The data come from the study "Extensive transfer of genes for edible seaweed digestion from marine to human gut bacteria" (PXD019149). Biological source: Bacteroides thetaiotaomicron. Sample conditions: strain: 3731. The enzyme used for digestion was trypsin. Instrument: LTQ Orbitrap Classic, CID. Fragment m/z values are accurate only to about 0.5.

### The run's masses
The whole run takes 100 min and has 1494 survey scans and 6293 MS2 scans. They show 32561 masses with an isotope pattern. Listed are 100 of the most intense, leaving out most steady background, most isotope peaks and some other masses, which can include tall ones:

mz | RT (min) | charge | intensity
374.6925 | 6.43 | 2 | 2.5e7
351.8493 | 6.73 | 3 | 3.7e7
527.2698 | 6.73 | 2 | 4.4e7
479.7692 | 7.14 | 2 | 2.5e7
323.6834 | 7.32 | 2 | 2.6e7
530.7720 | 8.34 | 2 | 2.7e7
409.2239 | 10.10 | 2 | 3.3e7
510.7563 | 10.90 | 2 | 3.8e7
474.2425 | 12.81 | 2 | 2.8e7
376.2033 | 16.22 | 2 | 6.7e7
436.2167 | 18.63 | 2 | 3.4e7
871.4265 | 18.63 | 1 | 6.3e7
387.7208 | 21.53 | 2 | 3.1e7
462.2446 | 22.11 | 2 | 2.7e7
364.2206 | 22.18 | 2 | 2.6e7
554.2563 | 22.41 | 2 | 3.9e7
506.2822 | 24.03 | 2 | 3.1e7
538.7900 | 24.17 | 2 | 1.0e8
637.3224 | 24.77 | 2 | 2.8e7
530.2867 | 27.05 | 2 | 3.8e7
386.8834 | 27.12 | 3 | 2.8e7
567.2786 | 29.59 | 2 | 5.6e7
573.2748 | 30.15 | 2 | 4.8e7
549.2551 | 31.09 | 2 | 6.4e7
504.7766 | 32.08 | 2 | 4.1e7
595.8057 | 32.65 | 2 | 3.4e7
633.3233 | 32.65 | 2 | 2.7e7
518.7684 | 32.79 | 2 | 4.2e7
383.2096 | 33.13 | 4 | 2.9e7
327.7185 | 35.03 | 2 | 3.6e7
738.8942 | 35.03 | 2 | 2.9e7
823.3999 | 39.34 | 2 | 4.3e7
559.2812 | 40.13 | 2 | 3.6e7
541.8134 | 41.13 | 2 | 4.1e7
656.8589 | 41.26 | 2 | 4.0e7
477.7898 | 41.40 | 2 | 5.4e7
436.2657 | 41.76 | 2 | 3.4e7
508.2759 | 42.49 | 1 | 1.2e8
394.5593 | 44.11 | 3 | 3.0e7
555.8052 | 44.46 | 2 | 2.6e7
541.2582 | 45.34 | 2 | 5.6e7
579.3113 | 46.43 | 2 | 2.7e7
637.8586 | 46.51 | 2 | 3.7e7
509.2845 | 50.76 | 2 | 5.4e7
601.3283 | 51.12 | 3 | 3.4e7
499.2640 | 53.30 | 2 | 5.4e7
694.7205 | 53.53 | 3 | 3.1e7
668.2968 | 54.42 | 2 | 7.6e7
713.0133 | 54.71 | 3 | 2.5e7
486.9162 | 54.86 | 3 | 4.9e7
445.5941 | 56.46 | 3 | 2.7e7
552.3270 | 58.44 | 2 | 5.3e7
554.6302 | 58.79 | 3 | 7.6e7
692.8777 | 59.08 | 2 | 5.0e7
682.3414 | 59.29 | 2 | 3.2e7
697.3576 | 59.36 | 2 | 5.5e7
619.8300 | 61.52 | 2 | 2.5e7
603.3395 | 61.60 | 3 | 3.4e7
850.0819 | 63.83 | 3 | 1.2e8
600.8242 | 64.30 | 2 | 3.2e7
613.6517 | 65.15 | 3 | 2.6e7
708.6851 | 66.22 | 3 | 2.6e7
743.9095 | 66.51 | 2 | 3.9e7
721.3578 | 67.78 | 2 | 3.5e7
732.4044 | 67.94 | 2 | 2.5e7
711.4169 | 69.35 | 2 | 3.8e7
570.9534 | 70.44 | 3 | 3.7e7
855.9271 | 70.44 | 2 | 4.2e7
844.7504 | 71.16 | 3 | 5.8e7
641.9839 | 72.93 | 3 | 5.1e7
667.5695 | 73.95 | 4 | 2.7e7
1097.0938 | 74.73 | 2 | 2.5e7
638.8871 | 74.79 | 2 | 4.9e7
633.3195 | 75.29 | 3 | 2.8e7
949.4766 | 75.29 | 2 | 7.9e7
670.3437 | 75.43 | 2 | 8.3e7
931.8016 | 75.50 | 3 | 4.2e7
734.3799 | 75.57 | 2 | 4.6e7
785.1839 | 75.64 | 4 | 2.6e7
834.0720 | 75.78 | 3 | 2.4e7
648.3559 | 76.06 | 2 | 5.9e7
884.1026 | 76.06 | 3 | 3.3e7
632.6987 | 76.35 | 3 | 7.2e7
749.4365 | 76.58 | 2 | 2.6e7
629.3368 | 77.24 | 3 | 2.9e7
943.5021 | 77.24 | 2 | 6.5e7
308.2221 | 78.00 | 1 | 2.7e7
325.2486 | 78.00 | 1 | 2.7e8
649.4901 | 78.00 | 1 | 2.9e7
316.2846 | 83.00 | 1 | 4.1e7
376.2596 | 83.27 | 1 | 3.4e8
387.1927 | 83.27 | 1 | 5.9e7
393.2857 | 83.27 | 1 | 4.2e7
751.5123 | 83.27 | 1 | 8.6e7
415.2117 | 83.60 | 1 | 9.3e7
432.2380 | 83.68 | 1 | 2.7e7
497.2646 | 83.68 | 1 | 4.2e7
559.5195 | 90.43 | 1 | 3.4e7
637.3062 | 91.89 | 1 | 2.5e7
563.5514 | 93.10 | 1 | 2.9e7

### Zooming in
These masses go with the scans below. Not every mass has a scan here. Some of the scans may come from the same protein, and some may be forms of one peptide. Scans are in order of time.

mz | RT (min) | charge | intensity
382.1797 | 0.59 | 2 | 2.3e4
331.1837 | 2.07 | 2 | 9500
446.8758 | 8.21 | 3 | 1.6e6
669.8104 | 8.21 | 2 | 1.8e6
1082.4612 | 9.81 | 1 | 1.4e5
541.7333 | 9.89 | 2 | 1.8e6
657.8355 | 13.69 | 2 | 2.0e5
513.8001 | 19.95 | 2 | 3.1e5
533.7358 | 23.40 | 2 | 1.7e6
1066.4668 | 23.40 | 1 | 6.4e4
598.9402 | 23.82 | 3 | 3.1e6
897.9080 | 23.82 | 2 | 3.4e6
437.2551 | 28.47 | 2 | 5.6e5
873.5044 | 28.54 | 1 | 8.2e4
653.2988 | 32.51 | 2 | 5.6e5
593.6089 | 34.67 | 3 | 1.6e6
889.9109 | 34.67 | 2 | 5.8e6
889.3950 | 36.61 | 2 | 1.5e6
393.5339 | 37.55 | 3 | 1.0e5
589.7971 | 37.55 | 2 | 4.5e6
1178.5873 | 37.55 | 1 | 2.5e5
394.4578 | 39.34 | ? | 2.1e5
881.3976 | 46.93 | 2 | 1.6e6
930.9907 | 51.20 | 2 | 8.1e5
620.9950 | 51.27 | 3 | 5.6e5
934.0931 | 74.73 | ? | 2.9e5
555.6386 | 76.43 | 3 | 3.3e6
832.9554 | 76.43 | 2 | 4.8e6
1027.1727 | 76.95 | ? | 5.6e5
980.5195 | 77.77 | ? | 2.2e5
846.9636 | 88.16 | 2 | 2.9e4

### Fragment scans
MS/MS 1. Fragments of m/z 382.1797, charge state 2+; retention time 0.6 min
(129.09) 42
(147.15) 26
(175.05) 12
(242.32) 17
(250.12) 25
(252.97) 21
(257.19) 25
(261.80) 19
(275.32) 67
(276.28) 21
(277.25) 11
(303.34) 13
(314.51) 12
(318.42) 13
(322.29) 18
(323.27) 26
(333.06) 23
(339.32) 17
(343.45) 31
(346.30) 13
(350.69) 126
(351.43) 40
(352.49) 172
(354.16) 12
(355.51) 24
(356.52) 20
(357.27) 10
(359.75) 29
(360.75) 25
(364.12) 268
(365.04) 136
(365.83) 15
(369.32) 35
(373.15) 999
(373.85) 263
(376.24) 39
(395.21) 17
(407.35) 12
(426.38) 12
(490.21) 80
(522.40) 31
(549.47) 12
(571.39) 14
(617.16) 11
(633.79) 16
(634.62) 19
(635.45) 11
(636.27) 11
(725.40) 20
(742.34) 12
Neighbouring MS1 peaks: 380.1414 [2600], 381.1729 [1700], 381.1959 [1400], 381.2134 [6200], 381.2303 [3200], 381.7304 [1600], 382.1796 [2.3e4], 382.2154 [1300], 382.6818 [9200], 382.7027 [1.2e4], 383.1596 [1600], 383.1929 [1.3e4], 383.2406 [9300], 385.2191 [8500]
Candidate: unassigned

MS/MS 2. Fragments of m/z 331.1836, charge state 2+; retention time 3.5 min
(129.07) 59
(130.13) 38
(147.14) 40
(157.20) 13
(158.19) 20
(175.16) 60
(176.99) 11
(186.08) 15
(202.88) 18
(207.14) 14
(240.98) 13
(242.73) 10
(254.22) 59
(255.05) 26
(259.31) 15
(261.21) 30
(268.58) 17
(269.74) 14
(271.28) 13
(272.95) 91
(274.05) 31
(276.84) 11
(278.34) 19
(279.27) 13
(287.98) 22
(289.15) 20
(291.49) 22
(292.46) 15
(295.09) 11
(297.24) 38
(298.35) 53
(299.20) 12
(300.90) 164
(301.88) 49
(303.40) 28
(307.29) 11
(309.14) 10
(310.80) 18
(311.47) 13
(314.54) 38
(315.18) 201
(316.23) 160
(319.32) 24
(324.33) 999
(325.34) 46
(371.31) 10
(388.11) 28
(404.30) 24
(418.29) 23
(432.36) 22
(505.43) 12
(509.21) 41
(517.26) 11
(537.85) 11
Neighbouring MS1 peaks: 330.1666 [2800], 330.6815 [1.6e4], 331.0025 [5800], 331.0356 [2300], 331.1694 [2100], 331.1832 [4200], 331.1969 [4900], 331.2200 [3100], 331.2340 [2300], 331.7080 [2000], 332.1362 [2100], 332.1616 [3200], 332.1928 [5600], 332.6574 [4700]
Candidate: unidentified

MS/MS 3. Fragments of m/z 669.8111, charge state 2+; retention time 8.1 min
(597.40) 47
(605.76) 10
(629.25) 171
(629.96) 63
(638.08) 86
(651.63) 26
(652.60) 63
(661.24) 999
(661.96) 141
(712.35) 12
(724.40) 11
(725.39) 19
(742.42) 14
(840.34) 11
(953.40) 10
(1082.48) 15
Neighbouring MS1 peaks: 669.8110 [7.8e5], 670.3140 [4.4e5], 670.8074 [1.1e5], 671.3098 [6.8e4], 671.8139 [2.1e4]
Candidate: QKELQDM[Oxidation]M[Oxidation]QR
Assignment confidence: secure, 99%
From: Membrane protein (BatF92_02180, A0A0P0F000)
Ion assignments: 597.40 y4, 661.24 precursor-H2O++, 724.40 b6-H2O, 725.39 b6-NH3, 742.42 b6

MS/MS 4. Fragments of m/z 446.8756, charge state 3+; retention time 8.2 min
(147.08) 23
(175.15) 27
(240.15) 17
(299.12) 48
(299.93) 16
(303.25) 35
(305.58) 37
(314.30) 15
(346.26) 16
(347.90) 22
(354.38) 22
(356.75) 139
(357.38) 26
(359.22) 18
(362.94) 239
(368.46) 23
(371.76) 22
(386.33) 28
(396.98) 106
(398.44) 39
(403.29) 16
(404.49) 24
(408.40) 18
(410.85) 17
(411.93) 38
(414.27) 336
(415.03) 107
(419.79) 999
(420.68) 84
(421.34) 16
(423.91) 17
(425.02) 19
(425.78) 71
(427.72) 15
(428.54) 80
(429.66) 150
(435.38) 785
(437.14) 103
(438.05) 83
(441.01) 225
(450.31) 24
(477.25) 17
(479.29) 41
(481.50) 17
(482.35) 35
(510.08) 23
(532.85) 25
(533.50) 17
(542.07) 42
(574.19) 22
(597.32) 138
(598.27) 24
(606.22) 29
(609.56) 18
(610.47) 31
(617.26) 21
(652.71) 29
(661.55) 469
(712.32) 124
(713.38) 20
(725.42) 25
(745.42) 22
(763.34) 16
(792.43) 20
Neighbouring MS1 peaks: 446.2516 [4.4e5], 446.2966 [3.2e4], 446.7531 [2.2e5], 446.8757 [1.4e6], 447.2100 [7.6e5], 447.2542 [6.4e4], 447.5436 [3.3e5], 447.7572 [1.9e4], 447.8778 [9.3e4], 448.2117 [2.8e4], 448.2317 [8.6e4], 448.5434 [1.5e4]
Candidate: QKELQDM[Oxidation]M[Oxidation]QR
Assignment confidence: secure, 99%
From: Membrane protein (BatF92_02180, A0A0P0F000)
Ion assignments: 175.15 y1, 303.25 y2, 356.75 y5++, 362.94 b6-H2O++, 371.76 b6++, 386.33 b3, 441.01 precursor-H2O+++, 450.31 y3, 482.35 b4-NH3, 542.07 y8++, 597.32 y4, 598.27 y4 13C, 712.32 y5, 713.38 y5 13C

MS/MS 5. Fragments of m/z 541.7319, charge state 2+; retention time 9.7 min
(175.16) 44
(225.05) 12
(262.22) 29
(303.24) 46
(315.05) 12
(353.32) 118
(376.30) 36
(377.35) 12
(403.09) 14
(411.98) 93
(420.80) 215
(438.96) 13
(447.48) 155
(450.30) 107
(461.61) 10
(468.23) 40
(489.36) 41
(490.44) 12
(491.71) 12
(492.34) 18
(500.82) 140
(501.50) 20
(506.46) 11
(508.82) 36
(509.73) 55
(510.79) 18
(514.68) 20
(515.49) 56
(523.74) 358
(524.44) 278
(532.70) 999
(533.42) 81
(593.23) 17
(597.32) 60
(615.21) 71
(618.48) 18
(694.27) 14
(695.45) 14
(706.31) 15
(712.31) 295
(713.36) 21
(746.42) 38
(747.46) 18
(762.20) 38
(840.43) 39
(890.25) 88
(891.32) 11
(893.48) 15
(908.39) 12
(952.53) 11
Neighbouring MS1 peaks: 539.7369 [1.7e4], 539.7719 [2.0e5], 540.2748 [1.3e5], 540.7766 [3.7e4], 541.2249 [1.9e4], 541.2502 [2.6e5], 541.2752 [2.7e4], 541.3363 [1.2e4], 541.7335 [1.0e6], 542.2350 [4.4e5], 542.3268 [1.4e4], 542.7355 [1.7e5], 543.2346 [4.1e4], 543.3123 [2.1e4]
Against scan 4, this peptide measures about 256.16 Da lighter. The peaks in common include that scan's y1, y2, y3, y4 and y5.
Candidate: ELQDM[Oxidation]M[Oxidation]QR
Assignment confidence: secure, 99%
From: Membrane protein (BatF92_02180, A0A0P0F000)
Ion assignments: 175.16 y1, 303.24 y2, 353.32 b3-H2O, 411.98 y6-H2O++, 420.80 y6++, 450.30 y3, 468.23 b4-H2O, 532.70 precursor-H2O++, 597.32 y4, 615.21 b5-H2O, 712.31 y5, 713.36 y5 13C, 762.20 b6-H2O, 840.43 y6, 890.25 b7-H2O, 908.39 b7

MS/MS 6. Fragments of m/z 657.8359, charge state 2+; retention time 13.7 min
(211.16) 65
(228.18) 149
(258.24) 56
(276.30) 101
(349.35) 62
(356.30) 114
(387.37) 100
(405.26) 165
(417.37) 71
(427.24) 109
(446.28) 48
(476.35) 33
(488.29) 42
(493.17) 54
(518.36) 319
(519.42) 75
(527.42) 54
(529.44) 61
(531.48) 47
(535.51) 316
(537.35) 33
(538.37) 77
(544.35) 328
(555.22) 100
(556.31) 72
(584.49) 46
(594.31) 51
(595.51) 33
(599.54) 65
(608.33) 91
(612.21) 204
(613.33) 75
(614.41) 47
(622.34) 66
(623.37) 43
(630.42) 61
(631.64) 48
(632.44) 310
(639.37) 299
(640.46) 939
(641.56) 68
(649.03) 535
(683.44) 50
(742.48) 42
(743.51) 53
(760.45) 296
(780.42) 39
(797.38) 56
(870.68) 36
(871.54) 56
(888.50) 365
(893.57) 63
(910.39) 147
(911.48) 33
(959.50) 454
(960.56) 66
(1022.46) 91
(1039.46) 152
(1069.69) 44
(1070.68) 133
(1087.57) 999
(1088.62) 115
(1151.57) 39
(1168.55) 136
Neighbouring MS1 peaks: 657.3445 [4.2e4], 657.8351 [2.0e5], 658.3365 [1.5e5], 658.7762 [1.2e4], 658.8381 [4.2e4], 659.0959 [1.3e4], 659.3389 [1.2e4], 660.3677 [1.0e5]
Candidate: VQQAQQNLEEK
Assignment confidence: secure, 99%
From: Uncharacterized protein (GAN59_02160, A0A6I0SHJ6)
Ion assignments: 211.16 b2-NH3, 228.18 b2, 258.24 y2-H2O, 276.30 y2, 356.30 b3, 405.26 y3, 427.24 b4, 518.36 y4, 519.42 y4 13C, 527.42 a5, 535.51 y9-H2O++, 537.35 b5-H2O, 538.37 b5-NH3, 544.35 y9++, 555.22 b5, 608.33 y10++, 632.44 y5, 649.03 precursor-H2O++, 683.44 b6, 742.48 y6-H2O, 760.45 y6, 780.42 b7-NH3, 797.38 b7, 871.54 y7-NH3, 888.50 y7, 893.57 b8-NH3, 910.39 b8, 911.48 b8 13C, 959.50 y8, 960.56 y8 13C, 1022.46 b9-NH3, 1039.46 b9, 1087.57 y9, 1088.62 y9 13C, 1151.57 b10-NH3, 1168.55 b10

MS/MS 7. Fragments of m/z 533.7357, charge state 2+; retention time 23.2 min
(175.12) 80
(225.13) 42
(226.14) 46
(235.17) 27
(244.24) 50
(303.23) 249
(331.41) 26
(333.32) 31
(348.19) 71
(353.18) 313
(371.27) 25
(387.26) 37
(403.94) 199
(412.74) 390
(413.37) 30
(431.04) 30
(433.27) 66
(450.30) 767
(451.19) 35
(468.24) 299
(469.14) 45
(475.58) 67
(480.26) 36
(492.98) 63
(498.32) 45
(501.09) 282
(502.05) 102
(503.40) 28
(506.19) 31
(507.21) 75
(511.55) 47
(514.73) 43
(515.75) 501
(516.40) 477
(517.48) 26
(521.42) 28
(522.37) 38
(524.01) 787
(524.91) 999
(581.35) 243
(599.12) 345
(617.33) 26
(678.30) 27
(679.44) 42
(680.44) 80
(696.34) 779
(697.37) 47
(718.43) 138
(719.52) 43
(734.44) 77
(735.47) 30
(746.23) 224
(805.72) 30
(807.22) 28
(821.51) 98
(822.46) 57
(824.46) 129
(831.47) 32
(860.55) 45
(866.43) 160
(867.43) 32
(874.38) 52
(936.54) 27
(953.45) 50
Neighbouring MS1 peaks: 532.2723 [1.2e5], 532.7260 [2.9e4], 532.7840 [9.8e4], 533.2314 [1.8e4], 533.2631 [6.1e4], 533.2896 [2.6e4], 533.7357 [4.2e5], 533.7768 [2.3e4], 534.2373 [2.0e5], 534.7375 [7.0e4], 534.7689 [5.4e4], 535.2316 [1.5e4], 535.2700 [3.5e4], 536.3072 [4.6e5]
Relative to scan 5, this peptide measures about 15.99 Da lighter. The peaks in common include that scan's y1, y2 and y3. Moved by the same mass, divided by the ion's charge: scan 5's y4 to 581.35, y5 to 696.34, y6 to 824.46, y6++ to 412.74.
Candidate: ELQDMM[Oxidation]QR
Assignment confidence: secure, 98%
From: Membrane protein (BatF92_02180, A0A0P0F000)
Ion assignments: 175.12 y1, 225.13 b2-H2O, 303.23 y2, 353.18 b3-H2O, 371.27 b3, 403.94 y6-H2O++, 412.74 y6++, 433.27 y3-NH3, 450.30 y3, 451.19 y3 13C, 468.24 b4-H2O, 469.14 b4-H2O 13C, 524.91 precursor-H2O++, 581.35 y4, 617.33 b5, 678.30 y5-H2O, 696.34 y5, 697.37 y5 13C, 746.23 b6-H2O, 824.46 y6, 874.38 b7-H2O

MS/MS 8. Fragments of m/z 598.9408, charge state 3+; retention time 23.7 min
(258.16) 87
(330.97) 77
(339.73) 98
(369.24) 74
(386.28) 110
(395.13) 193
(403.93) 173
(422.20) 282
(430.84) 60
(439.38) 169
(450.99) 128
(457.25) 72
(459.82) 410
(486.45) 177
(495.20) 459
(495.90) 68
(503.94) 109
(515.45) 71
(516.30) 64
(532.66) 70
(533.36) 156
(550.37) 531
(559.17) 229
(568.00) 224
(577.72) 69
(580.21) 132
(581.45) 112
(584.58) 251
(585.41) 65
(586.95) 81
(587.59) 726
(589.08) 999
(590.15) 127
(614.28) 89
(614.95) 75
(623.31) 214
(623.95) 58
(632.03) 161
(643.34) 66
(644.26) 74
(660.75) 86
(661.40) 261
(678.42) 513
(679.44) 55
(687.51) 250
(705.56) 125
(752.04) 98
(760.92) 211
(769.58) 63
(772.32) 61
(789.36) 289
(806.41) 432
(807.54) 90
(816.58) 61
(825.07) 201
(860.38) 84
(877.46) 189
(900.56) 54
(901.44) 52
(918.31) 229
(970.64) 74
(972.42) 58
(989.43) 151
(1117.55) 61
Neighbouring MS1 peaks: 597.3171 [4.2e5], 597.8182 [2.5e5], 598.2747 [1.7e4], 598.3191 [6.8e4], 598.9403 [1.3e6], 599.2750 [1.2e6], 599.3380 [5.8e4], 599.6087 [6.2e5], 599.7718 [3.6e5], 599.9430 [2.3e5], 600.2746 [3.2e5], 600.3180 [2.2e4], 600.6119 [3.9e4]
Candidate: QEQFQQEAQQQM[Oxidation]QK
Assignment confidence: secure, 99%
From: Membrane protein (BatF92_02180, A0A0P0F000)
Ion assignments: 258.16 b2, 339.73 y5++, 369.24 b3-NH3, 386.28 b3, 403.93 y6++, 422.20 y3, 439.38 y7++, 450.99 b7-H2O++, 459.82 b7++, 486.45 b8-H2O++, 495.20 b8++, 503.94 y8++, 533.36 b4, 550.37 y4, 568.00 y9++, 614.28 b10-H2O++, 632.03 y10++, 643.34 b5-H2O, 644.26 b5-NH3, 661.40 b5, 678.42 y5, 679.44 y5 13C, 687.51 b11++, 705.56 y11++, 752.04 b12-H2O++, 769.58 y12++, 772.32 b6-NH3, 789.36 b6, 806.41 y6, 807.54 y6 13C, 825.07 b13++ or y13-H2O++, 877.46 y7, 918.31 b7, 972.42 b8-NH3, 989.43 b8, 1117.55 b9

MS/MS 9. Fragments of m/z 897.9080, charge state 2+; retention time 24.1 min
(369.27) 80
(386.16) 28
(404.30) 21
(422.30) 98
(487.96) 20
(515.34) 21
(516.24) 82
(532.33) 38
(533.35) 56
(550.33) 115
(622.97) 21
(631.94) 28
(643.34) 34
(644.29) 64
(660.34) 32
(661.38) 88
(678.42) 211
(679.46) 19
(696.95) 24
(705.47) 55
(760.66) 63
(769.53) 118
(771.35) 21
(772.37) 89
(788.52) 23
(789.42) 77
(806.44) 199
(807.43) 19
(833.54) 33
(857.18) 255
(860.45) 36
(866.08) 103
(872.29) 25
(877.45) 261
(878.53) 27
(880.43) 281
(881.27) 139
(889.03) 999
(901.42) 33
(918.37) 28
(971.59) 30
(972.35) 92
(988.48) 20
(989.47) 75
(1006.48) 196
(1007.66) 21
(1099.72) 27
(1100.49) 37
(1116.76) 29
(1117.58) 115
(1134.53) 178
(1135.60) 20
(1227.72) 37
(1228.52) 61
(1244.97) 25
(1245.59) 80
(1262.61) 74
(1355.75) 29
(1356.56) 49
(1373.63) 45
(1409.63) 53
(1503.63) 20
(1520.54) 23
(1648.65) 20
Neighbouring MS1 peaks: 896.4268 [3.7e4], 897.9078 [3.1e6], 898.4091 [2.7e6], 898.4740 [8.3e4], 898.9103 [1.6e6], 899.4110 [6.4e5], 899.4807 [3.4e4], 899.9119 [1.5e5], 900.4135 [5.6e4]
The same neutral mass as scan 8, in a different charge state and at about the same time. The peaks in common include scan 8's y3, y4, y5, y6, y7, y10++, y11++ and y12++.
Candidate: QEQFQQEAQQQM[Oxidation]QK
Assignment confidence: secure, 99%
From: Membrane protein (BatF92_02180, A0A0P0F000)
Ion assignments: 369.27 b3-NH3, 386.16 b3, 404.30 y3-H2O, 422.30 y3, 515.34 b4-H2O, 516.24 b4-NH3, 532.33 y4-H2O, 550.33 y4, 631.94 y10++, 643.34 b5-H2O, 644.29 b5-NH3, 660.34 y5-H2O, 661.38 b5, 678.42 y5, 679.46 y5 13C, 705.47 y11++, 769.53 y12++, 771.35 b6-H2O, 772.37 b6-NH3, 788.52 y6-H2O, 806.44 y6, 807.43 y6 13C, 860.45 y7-NH3, 877.45 y7, 878.53 y7 13C, 889.03 precursor-H2O++, 901.42 b7-NH3, 918.37 b7, 971.59 b8-H2O, 972.35 b8-NH3, 988.48 y8-H2O, 1006.48 y8, 1007.66 y8 13C, 1100.49 b9-NH3, 1117.58 b9, 1134.53 y9, 1135.60 y9 13C, 1227.72 b10-H2O, 1228.52 b10-NH3, 1262.61 y10, 1355.75 b11-H2O, 1356.56 b11-NH3, 1373.63 b11, 1409.63 y11, 1503.63 b12-NH3

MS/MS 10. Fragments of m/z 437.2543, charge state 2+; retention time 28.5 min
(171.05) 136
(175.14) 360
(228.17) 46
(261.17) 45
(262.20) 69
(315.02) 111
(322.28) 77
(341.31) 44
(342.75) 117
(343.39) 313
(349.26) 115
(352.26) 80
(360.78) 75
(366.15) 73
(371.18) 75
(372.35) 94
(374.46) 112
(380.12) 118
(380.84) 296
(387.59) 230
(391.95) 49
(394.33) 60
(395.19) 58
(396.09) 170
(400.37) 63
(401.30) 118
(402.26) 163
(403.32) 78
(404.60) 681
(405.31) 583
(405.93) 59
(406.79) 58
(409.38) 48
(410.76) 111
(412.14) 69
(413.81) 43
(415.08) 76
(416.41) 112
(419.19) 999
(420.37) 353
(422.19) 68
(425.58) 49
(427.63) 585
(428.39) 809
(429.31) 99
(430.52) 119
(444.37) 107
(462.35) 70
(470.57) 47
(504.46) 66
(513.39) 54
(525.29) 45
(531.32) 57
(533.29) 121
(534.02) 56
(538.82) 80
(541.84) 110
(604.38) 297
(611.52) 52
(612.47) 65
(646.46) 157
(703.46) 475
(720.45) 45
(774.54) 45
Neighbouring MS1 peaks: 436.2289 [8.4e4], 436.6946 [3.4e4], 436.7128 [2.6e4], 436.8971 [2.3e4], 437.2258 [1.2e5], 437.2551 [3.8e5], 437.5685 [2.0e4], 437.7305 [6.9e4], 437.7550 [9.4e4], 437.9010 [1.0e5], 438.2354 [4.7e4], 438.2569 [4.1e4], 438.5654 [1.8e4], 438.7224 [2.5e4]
Candidate: VAVAALSDK
Assignment confidence: secure, 99%
From: PCMD domain-containing protein (KQP59_16795, A0AA46U918)
Ion assignments: 171.05 b2, 262.20 y2, 341.31 b4, 349.26 y3, 352.26 y7++, 394.33 b5-H2O, 428.39 precursor-H2O++, 444.37 y4-H2O, 462.35 y4, 525.29 b6, 533.29 y5, 604.38 y6, 612.47 b7, 703.46 y7, 774.54 y8

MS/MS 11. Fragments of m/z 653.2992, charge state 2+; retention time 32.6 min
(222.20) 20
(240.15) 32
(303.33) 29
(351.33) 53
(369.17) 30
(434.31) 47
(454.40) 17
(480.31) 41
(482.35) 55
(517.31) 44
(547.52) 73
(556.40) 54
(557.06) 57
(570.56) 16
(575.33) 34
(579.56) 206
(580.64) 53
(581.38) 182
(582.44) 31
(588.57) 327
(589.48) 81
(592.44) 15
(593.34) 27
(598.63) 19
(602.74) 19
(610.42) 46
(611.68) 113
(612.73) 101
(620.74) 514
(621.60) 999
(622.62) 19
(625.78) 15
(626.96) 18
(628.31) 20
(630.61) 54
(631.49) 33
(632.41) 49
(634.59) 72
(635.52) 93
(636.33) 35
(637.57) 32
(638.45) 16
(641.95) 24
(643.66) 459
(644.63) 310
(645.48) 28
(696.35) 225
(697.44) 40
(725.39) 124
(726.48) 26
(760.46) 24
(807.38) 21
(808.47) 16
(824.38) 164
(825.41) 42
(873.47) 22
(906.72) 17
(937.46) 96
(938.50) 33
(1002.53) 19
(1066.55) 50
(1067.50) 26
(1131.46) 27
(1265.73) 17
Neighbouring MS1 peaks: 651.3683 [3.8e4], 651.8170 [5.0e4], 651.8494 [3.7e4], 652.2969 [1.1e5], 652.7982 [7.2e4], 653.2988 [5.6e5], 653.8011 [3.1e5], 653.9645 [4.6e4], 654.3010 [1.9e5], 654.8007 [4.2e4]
Compared with scan 7, this peptide measures about 239.13 Da heavier. The peaks in common include that scan's y2, y4, y5 and y6. Shifted by that mass: that scan's b3 to 610.42 (b5 here).
Candidate: [Gln->pyro-Glu]-QKELQDM[Oxidation]MQR
Assignment confidence: probable, 85%
Competing matches: [Gln->pyro-Glu]-QKELQDMM[Oxidation]QR (outside chance, 15%)
From: Membrane protein (BatF92_02180, A0A0P0F000)
Ion assignments (top candidate): 222.20 b2-H2O, 240.15 b2, 303.33 y2, 351.33 b3-H2O, 369.17 b3, 434.31 y3, 482.35 b4, 581.38 y4, 593.34 b5-NH3, 610.42 b5, 696.35 y5, 725.39 b6, 726.48 b6 13C, 807.38 y6-NH3, 824.38 y6, 825.41 y6 13C, 937.46 y7, 938.50 y7 13C, 1066.55 y8, 1067.50 y8 13C, 1131.46 b9

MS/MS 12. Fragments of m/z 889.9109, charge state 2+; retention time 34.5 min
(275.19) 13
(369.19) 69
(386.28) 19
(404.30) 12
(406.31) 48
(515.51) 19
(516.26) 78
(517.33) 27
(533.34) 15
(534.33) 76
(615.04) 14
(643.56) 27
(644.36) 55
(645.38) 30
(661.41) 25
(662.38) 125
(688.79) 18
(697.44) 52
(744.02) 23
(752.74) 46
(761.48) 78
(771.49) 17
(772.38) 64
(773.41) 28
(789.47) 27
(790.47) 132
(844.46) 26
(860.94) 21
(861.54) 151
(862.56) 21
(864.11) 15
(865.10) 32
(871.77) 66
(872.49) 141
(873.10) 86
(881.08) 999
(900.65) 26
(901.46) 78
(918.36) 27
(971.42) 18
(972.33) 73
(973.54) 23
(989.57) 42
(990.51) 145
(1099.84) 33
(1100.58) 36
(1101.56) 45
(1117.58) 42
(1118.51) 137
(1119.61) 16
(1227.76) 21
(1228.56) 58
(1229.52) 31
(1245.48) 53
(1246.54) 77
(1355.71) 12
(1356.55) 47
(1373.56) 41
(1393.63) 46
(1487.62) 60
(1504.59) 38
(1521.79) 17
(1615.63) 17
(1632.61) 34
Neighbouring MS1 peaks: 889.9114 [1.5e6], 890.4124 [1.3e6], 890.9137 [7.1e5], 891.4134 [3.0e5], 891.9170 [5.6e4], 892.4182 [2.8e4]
Relative to scan 8, the neutral mass is about 15.99 Da lighter. The peaks in common include that scan's b3, b4, b5, b6, b7, b8 and b9. Moved by the same mass: scan 8's y3 to 406.31, y4 to 534.33, y5 to 662.38, y6 to 790.47, y7 to 861.54.
Candidate: QEQFQQEAQQQMQK
Assignment confidence: secure, 99%
From: Membrane protein (BatF92_02180, A0A0P0F000)
Ion assignments: 275.19 y2, 369.19 b3-NH3, 386.28 b3, 406.31 y3, 533.34 b4, 534.33 y4, 661.41 b5, 662.38 y5, 697.44 y11++, 771.49 b6-H2O, 789.47 b6, 790.47 y6, 844.46 y7-NH3, 861.54 y7, 862.56 y7 13C, 881.08 precursor-H2O++, 901.46 b7-NH3, 918.36 b7, 989.57 b8, 990.51 y8, 1101.56 y9-NH3, 1117.58 b9, 1118.51 y9, 1119.61 y9 13C, 1227.76 b10-H2O, 1245.48 b10, 1246.54 y10, 1355.71 b11-H2O, 1356.55 b11-NH3, 1373.56 b11, 1393.63 y11, 1487.62 b12-NH3

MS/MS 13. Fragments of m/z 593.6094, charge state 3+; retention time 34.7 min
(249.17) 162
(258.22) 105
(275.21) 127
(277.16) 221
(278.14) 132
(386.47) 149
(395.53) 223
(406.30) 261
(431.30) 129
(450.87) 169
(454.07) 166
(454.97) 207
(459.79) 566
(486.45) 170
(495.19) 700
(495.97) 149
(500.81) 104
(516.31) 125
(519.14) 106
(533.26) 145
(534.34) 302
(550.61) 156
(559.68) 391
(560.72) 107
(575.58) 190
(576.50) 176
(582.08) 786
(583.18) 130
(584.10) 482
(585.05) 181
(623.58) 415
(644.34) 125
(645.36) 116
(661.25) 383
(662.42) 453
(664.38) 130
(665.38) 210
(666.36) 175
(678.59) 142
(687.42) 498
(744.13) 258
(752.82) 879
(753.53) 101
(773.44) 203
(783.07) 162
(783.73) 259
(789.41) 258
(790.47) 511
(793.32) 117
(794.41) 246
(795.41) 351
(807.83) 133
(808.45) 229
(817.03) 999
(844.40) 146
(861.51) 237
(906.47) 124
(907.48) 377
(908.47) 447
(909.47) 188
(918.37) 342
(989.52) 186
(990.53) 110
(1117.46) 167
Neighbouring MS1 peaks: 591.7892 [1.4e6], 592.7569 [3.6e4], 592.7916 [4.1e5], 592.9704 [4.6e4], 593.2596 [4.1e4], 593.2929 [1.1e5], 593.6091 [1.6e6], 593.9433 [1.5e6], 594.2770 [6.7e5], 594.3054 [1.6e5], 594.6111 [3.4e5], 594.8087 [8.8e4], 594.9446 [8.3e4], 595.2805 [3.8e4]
Same neutral mass as scan 12, at another charge and at about the same time. Recurring here: scan 12's b8, b9, y2, y3, y4, y5, y6 and y7.
Candidate: QEQFQQEAQQQMQK
Assignment confidence: secure, 99%
From: Membrane protein (BatF92_02180, A0A0P0F000)
Ion assignments: 258.22 b2, 275.21 y2, 406.30 y3, 431.30 y7++, 450.87 b7-H2O++, 459.79 b7++, 486.45 b8-H2O++, 495.19 b8++, 516.31 b4-NH3 or y4-H2O, 533.26 b4, 534.34 y4, 559.68 b9++ or y9++, 623.58 b10++, 644.34 b5-NH3 or y5-H2O, 661.25 b5, 662.42 y5, 678.59 b11-H2O++, 687.42 b11++, 744.13 b12-H2O++, 752.82 b12++, 773.44 y6-NH3, 789.41 b6, 790.47 y6, 817.03 b13++, 861.51 y7, 918.37 b7, 989.52 b8, 1117.46 b9

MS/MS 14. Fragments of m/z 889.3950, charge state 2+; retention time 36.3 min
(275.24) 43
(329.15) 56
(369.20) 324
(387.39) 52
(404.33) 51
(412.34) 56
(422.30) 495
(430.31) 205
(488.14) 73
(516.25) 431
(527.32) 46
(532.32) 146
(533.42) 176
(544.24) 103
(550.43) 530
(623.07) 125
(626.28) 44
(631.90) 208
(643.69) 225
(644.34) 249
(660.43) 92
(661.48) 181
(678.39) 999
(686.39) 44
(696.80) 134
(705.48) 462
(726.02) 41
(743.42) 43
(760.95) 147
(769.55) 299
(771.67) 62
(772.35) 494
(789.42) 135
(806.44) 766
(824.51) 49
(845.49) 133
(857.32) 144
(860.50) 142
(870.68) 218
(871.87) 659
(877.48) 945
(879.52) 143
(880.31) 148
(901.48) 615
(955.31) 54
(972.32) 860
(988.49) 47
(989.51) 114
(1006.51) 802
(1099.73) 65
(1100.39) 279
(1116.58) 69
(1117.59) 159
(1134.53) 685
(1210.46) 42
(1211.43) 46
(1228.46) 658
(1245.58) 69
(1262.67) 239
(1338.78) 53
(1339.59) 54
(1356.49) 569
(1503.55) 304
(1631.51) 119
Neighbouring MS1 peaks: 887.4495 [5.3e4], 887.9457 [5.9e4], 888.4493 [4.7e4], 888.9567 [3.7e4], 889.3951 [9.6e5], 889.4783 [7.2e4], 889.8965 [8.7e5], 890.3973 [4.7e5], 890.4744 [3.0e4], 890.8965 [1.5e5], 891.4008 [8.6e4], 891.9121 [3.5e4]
Against scan 8, the neutral mass is about 17.03 Da lighter. The peaks in common include scan 8's y3, y4, y5, y6, y7, y10++, y11++ and y12++. Moved by the same mass: scan 8's b3 to 369.20, b4 to 516.25, b5 to 644.34, b6 to 772.35, b7 to 901.48.
Candidate: [Gln->pyro-Glu]-QEQFQQEAQQQM[Oxidation]QK
Assignment confidence: secure, 99%
From: Membrane protein (BatF92_02180, A0A0P0F000)
Ion assignments: 275.24 y2, 369.20 b3, 404.33 y3-H2O, 422.30 y3, 488.14 a4, 516.25 b4, 532.32 y4-H2O, 550.43 y4, 623.07 y10-H2O++, 626.28 b5-H2O, 631.90 y10++, 644.34 b5, 660.43 y5-H2O, 678.39 y5, 705.48 y11++, 769.55 y12++, 772.35 b6, 789.42 y6-NH3, 806.44 y6, 860.50 y7-NH3, 877.48 y7, 880.31 precursor-H2O++, 901.48 b7, 955.31 b8-NH3, 972.32 b8, 988.49 y8-H2O, 989.51 y8-NH3, 1006.51 y8, 1100.39 b9, 1116.58 y9-H2O, 1117.59 y9-NH3, 1134.53 y9, 1210.46 b10-H2O, 1211.43 b10-NH3, 1228.46 b10, 1245.58 y10-NH3, 1262.67 y10, 1339.59 b11-NH3, 1356.49 b11, 1503.55 b12

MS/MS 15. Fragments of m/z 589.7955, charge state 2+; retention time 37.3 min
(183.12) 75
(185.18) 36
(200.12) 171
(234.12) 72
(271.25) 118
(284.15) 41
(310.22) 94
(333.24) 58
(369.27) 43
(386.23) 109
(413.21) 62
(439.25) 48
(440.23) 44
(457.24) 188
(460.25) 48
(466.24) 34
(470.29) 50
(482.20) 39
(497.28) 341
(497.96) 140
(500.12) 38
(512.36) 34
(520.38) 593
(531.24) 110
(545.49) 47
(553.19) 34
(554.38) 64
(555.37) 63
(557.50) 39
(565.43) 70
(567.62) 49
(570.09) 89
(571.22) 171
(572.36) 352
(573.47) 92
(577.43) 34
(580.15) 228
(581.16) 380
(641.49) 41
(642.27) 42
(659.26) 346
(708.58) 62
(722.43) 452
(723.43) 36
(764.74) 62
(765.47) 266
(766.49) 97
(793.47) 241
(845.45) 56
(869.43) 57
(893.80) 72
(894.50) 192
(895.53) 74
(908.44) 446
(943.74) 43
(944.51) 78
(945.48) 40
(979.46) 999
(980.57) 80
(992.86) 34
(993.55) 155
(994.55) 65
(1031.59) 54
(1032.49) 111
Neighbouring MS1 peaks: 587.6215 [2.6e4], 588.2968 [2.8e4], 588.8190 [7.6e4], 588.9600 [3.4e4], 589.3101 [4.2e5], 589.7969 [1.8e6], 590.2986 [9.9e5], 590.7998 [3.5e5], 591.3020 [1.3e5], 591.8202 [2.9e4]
Candidate: AQADAMAPIYK
Assignment confidence: secure, 99%
From: Membrane protein (BatF92_02180, A0A0P0F000)
Ion assignments: 183.12 b2-NH3, 200.12 b2, 271.25 b3, 310.22 y2, 369.27 b4-NH3, 386.23 b4, 439.25 b5-H2O, 457.24 b5, 520.38 y4, 554.38 y10++, 571.22 b6-NH3, 581.16 precursor-H2O++, 642.27 b7-NH3, 659.26 b7, 722.43 y6, 723.43 y6 13C, 793.47 y7, 869.43 b9, 908.44 y8, 979.46 y9, 980.57 y9 13C, 1032.49 b10

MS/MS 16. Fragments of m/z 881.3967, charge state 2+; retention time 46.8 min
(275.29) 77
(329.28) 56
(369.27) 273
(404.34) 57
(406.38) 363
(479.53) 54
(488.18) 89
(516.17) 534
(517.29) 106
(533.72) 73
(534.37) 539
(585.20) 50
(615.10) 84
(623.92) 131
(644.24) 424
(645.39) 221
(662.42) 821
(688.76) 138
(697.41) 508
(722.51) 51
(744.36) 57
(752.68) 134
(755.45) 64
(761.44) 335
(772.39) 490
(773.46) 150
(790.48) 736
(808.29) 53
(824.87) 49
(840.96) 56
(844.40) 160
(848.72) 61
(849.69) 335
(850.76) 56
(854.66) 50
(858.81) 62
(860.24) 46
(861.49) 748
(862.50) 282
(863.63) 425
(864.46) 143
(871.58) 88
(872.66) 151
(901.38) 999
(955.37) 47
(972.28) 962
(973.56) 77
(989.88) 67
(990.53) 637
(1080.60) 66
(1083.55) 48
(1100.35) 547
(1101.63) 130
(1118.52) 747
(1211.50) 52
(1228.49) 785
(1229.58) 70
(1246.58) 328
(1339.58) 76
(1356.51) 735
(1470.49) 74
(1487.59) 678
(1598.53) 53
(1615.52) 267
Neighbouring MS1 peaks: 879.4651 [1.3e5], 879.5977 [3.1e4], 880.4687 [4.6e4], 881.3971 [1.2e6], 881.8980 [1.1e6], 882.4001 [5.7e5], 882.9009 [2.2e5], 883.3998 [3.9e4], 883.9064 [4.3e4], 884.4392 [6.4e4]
Compared with scan 14, the neutral mass is about 16.00 Da lighter. Recurring here: scan 14's b5, b6, b7, b8, b9, b10, b11 and y2. Moved by the same mass: scan 14's b12 to 1487.59, y3 to 406.38, y4 to 534.37, y5 to 662.42, y6 to 790.48.
Candidate: [Gln->pyro-Glu]-QEQFQQEAQQQMQK
Assignment confidence: secure, 99%
From: Membrane protein (BatF92_02180, A0A0P0F000)
Ion assignments: 275.29 y2, 369.27 b3, 406.38 y3, 488.18 a4, 516.17 b4, 534.37 y4, 623.92 y10++, 644.24 b5, 645.39 b5 13C, 662.42 y5, 697.41 y11++, 744.36 a6, 752.68 y12-H2O++, 755.45 b6-NH3, 761.44 y12++, 772.39 b6, 773.46 b6 13C, 790.48 y6, 844.40 y7-NH3, 861.49 y7, 862.50 y7 13C, 872.66 precursor-H2O++, 901.38 b7, 955.37 b8-NH3, 972.28 b8, 973.56 y8-NH3, 990.53 y8, 1083.55 b9-NH3, 1100.35 b9, 1101.63 y9-NH3, 1118.52 y9, 1211.50 b10-NH3, 1228.49 b10, 1246.58 y10, 1339.58 b11-NH3, 1356.51 b11, 1470.49 b12-NH3, 1487.59 b12, 1598.53 b13-NH3, 1615.52 b13

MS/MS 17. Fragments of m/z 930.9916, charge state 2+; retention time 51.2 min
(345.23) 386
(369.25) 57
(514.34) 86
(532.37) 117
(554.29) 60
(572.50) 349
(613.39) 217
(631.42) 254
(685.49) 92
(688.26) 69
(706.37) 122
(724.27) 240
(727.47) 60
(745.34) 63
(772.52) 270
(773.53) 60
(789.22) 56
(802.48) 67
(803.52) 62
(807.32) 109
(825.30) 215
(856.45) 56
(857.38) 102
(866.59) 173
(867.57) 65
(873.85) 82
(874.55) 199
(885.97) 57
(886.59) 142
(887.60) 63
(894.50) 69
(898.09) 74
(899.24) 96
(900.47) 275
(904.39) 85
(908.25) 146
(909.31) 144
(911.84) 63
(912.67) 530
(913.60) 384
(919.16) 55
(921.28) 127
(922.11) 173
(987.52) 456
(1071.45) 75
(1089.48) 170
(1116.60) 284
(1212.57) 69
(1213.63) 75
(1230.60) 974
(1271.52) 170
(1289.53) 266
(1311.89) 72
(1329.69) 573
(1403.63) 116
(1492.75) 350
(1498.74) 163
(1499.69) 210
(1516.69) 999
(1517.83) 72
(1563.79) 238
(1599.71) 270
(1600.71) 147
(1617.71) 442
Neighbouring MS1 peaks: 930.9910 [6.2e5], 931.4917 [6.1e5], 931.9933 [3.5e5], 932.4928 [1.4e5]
Candidate: TPVAYVNESQSINLTPK
Assignment confidence: secure, 99%
From: Membrane protein (BatF92_02180, A0A0P0F000)
Ion assignments: 345.23 y3, 369.25 b4, 514.34 b5-H2O, 532.37 b5, 554.29 y5-H2O, 572.50 y5, 613.39 b6-H2O, 631.42 b6, 685.49 y6, 727.47 b7-H2O, 745.34 b7, 772.52 y7, 773.53 y7 13C, 856.45 b8-H2O, 857.38 b8-NH3, 874.55 b8, 900.47 y8, 922.11 precursor-H2O++, 987.52 y9, 1071.45 b10-H2O, 1089.48 b10, 1116.60 y10, 1212.57 y11-H2O, 1213.63 y11-NH3, 1230.60 y11, 1271.52 b12-H2O, 1289.53 b12, 1329.69 y12, 1403.63 b13, 1492.75 y13, 1498.74 b14-H2O, 1499.69 b14-NH3, 1516.69 b14, 1517.83 b14 13C, 1563.79 y14, 1599.71 b15-H2O, 1600.71 b15-H2O 13C, 1617.71 b15

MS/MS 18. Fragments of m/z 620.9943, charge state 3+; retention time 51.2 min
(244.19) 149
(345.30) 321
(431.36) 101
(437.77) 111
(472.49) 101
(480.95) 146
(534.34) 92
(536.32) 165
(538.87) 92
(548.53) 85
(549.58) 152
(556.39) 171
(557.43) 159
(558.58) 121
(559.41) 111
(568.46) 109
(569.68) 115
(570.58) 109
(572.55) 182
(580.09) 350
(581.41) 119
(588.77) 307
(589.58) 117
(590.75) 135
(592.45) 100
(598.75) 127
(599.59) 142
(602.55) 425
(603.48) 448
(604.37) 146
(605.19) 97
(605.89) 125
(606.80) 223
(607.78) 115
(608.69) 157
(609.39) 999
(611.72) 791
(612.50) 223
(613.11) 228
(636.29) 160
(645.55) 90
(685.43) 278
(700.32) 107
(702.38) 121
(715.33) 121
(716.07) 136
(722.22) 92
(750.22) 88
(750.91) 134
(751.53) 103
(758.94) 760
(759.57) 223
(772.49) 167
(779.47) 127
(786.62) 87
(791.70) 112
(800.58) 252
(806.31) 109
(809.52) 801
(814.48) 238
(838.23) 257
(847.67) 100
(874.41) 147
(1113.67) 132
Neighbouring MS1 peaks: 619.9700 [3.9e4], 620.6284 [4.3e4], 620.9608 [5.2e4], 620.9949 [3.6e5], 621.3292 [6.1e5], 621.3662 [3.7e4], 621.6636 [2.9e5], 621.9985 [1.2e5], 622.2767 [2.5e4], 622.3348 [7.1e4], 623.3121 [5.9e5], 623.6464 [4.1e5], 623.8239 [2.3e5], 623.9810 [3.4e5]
Same neutral mass as scan 17, in a different charge state and at about the same time. Shared peaks include that scan's b8, y3, y5, y6 and y7.
Candidate: TPVAYVNESQSINLTPK
Assignment confidence: probable, 90%
From: Membrane protein (BatF92_02180, A0A0P0F000)
Ion assignments: 244.19 y2, 345.30 y3, 437.77 b8++, 572.55 y5, 580.09 b11-H2O++, 588.77 b11++, 645.55 b12++, 685.43 y6, 702.38 b13++, 758.94 b14++, 772.49 y7, 809.52 b15++, 874.41 b8

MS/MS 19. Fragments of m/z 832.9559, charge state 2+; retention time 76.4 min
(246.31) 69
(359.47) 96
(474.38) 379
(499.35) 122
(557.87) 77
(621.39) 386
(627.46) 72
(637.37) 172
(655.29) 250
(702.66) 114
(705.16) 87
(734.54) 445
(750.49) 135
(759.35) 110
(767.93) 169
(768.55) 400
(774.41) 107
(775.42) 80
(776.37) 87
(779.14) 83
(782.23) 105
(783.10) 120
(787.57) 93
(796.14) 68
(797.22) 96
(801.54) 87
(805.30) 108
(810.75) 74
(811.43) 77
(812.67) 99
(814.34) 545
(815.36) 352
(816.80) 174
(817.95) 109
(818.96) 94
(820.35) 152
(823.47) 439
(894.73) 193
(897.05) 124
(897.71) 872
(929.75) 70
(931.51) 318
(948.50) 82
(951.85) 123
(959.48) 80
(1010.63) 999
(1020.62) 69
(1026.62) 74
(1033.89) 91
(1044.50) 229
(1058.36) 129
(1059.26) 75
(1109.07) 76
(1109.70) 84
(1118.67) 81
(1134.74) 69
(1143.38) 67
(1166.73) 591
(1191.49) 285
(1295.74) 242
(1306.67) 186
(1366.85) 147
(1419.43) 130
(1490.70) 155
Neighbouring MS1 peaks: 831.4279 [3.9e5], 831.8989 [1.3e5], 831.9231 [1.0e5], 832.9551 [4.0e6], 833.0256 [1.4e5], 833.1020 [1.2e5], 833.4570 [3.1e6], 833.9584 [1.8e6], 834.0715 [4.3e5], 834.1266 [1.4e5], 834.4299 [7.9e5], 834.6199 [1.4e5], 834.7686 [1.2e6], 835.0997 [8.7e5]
Candidate: AVGAAEGVIYIFDLAR
Assignment confidence: secure, 99%
From: Membrane protein (BatF92_02180, A0A0P0F000)
Ion assignments: 246.31 y2, 359.47 y3, 474.38 y4, 499.35 b6, 621.39 y5, 627.46 a8, 637.37 b8-H2O, 655.29 b8, 734.54 y6, 750.49 b9-H2O, 768.55 b9, 823.47 precursor-H2O++, 897.71 y7, 931.51 b10, 1010.63 y8, 1026.62 b11-H2O, 1044.50 b11, 1109.70 y9, 1166.73 y10, 1191.49 b12, 1295.74 y11, 1306.67 b13, 1366.85 y12, 1490.70 b15

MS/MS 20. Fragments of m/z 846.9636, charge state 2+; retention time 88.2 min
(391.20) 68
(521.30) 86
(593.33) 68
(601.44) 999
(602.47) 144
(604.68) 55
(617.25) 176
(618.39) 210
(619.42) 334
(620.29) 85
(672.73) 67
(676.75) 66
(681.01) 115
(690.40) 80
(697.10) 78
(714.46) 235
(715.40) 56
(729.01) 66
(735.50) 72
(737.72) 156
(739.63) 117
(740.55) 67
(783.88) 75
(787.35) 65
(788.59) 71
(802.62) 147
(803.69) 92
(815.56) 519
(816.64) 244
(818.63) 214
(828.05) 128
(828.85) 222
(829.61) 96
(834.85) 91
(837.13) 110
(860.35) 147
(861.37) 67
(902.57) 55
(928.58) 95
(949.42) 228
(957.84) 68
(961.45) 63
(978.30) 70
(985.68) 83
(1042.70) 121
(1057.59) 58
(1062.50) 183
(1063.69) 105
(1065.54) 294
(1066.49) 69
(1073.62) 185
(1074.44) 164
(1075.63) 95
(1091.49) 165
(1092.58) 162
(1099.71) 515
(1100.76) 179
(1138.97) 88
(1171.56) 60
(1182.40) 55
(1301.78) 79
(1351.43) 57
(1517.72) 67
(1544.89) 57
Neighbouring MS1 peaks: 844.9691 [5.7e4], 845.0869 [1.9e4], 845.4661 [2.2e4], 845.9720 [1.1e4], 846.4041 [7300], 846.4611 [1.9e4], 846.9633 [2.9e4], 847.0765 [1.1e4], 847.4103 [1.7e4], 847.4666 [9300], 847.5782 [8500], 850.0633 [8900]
Candidate: none found

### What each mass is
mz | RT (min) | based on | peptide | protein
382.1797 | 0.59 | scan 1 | unassigned | -
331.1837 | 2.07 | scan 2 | unassigned | -
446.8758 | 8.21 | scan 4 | QKELQDM[Oxidation]M[Oxidation]QR | Membrane protein (A0A0P0F000)
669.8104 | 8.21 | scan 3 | QKELQDM[Oxidation]M[Oxidation]QR | Membrane protein (A0A0P0F000)
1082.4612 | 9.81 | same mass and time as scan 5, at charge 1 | ELQDM[Oxidation]M[Oxidation]QR | Membrane protein (A0A0P0F000)
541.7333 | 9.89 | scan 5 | ELQDM[Oxidation]M[Oxidation]QR | Membrane protein (A0A0P0F000)
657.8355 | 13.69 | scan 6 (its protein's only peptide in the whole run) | VQQAQQNLEEK | Uncharacterized protein (A0A6I0SHJ6) (rests on one peptide)
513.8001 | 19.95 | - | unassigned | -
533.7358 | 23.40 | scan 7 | ELQDMM[Oxidation]QR | Membrane protein (A0A0P0F000)
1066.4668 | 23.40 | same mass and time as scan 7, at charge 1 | ELQDMM[Oxidation]QR | Membrane protein (A0A0P0F000)
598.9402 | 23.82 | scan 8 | QEQFQQEAQQQM[Oxidation]QK | Membrane protein (A0A0P0F000)
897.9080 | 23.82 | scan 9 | QEQFQQEAQQQM[Oxidation]QK | Membrane protein (A0A0P0F000)
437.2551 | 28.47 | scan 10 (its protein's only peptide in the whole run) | VAVAALSDK | PCMD domain-containing protein (A0AA46U918) (rests on one peptide)
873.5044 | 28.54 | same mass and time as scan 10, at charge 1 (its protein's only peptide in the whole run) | VAVAALSDK | PCMD domain-containing protein (A0AA46U918) (rests on one peptide)
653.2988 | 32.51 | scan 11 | [Gln->pyro-Glu]-QKELQDM[Oxidation]MQR (site uncertain) | Membrane protein (A0A0P0F000)
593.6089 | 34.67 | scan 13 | QEQFQQEAQQQMQK | Membrane protein (A0A0P0F000)
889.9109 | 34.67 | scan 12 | QEQFQQEAQQQMQK | Membrane protein (A0A0P0F000)
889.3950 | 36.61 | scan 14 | [Gln->pyro-Glu]-QEQFQQEAQQQM[Oxidation]QK | Membrane protein (A0A0P0F000)
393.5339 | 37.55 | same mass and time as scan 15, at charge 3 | AQADAMAPIYK | Membrane protein (A0A0P0F000)
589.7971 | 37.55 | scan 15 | AQADAMAPIYK | Membrane protein (A0A0P0F000)
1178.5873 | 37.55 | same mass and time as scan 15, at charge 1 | AQADAMAPIYK | Membrane protein (A0A0P0F000)
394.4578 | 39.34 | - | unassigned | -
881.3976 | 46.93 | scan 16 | [Gln->pyro-Glu]-QEQFQQEAQQQMQK | Membrane protein (A0A0P0F000)
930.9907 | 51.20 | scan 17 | TPVAYVNESQSINLTPK | Membrane protein (A0A0P0F000)
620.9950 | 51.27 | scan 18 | TPVAYVNESQSINLTPK | Membrane protein (A0A0P0F000)
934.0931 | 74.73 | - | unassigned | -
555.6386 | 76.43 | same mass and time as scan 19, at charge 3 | AVGAAEGVIYIFDLAR | Membrane protein (A0A0P0F000)
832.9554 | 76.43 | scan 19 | AVGAAEGVIYIFDLAR | Membrane protein (A0A0P0F000)
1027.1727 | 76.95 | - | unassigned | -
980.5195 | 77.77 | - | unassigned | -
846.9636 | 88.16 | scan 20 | unassigned | -

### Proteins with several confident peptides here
- Scans 3, 4, 5, 7, 8, 9, 11, 12, 13, 14, 15, 16, 17, 18 and 19: 6 peptides of Membrane protein (BatF92_02180, A0A0P0F000). These scans cover residues 89-123 and 131-163 of its 171 residues.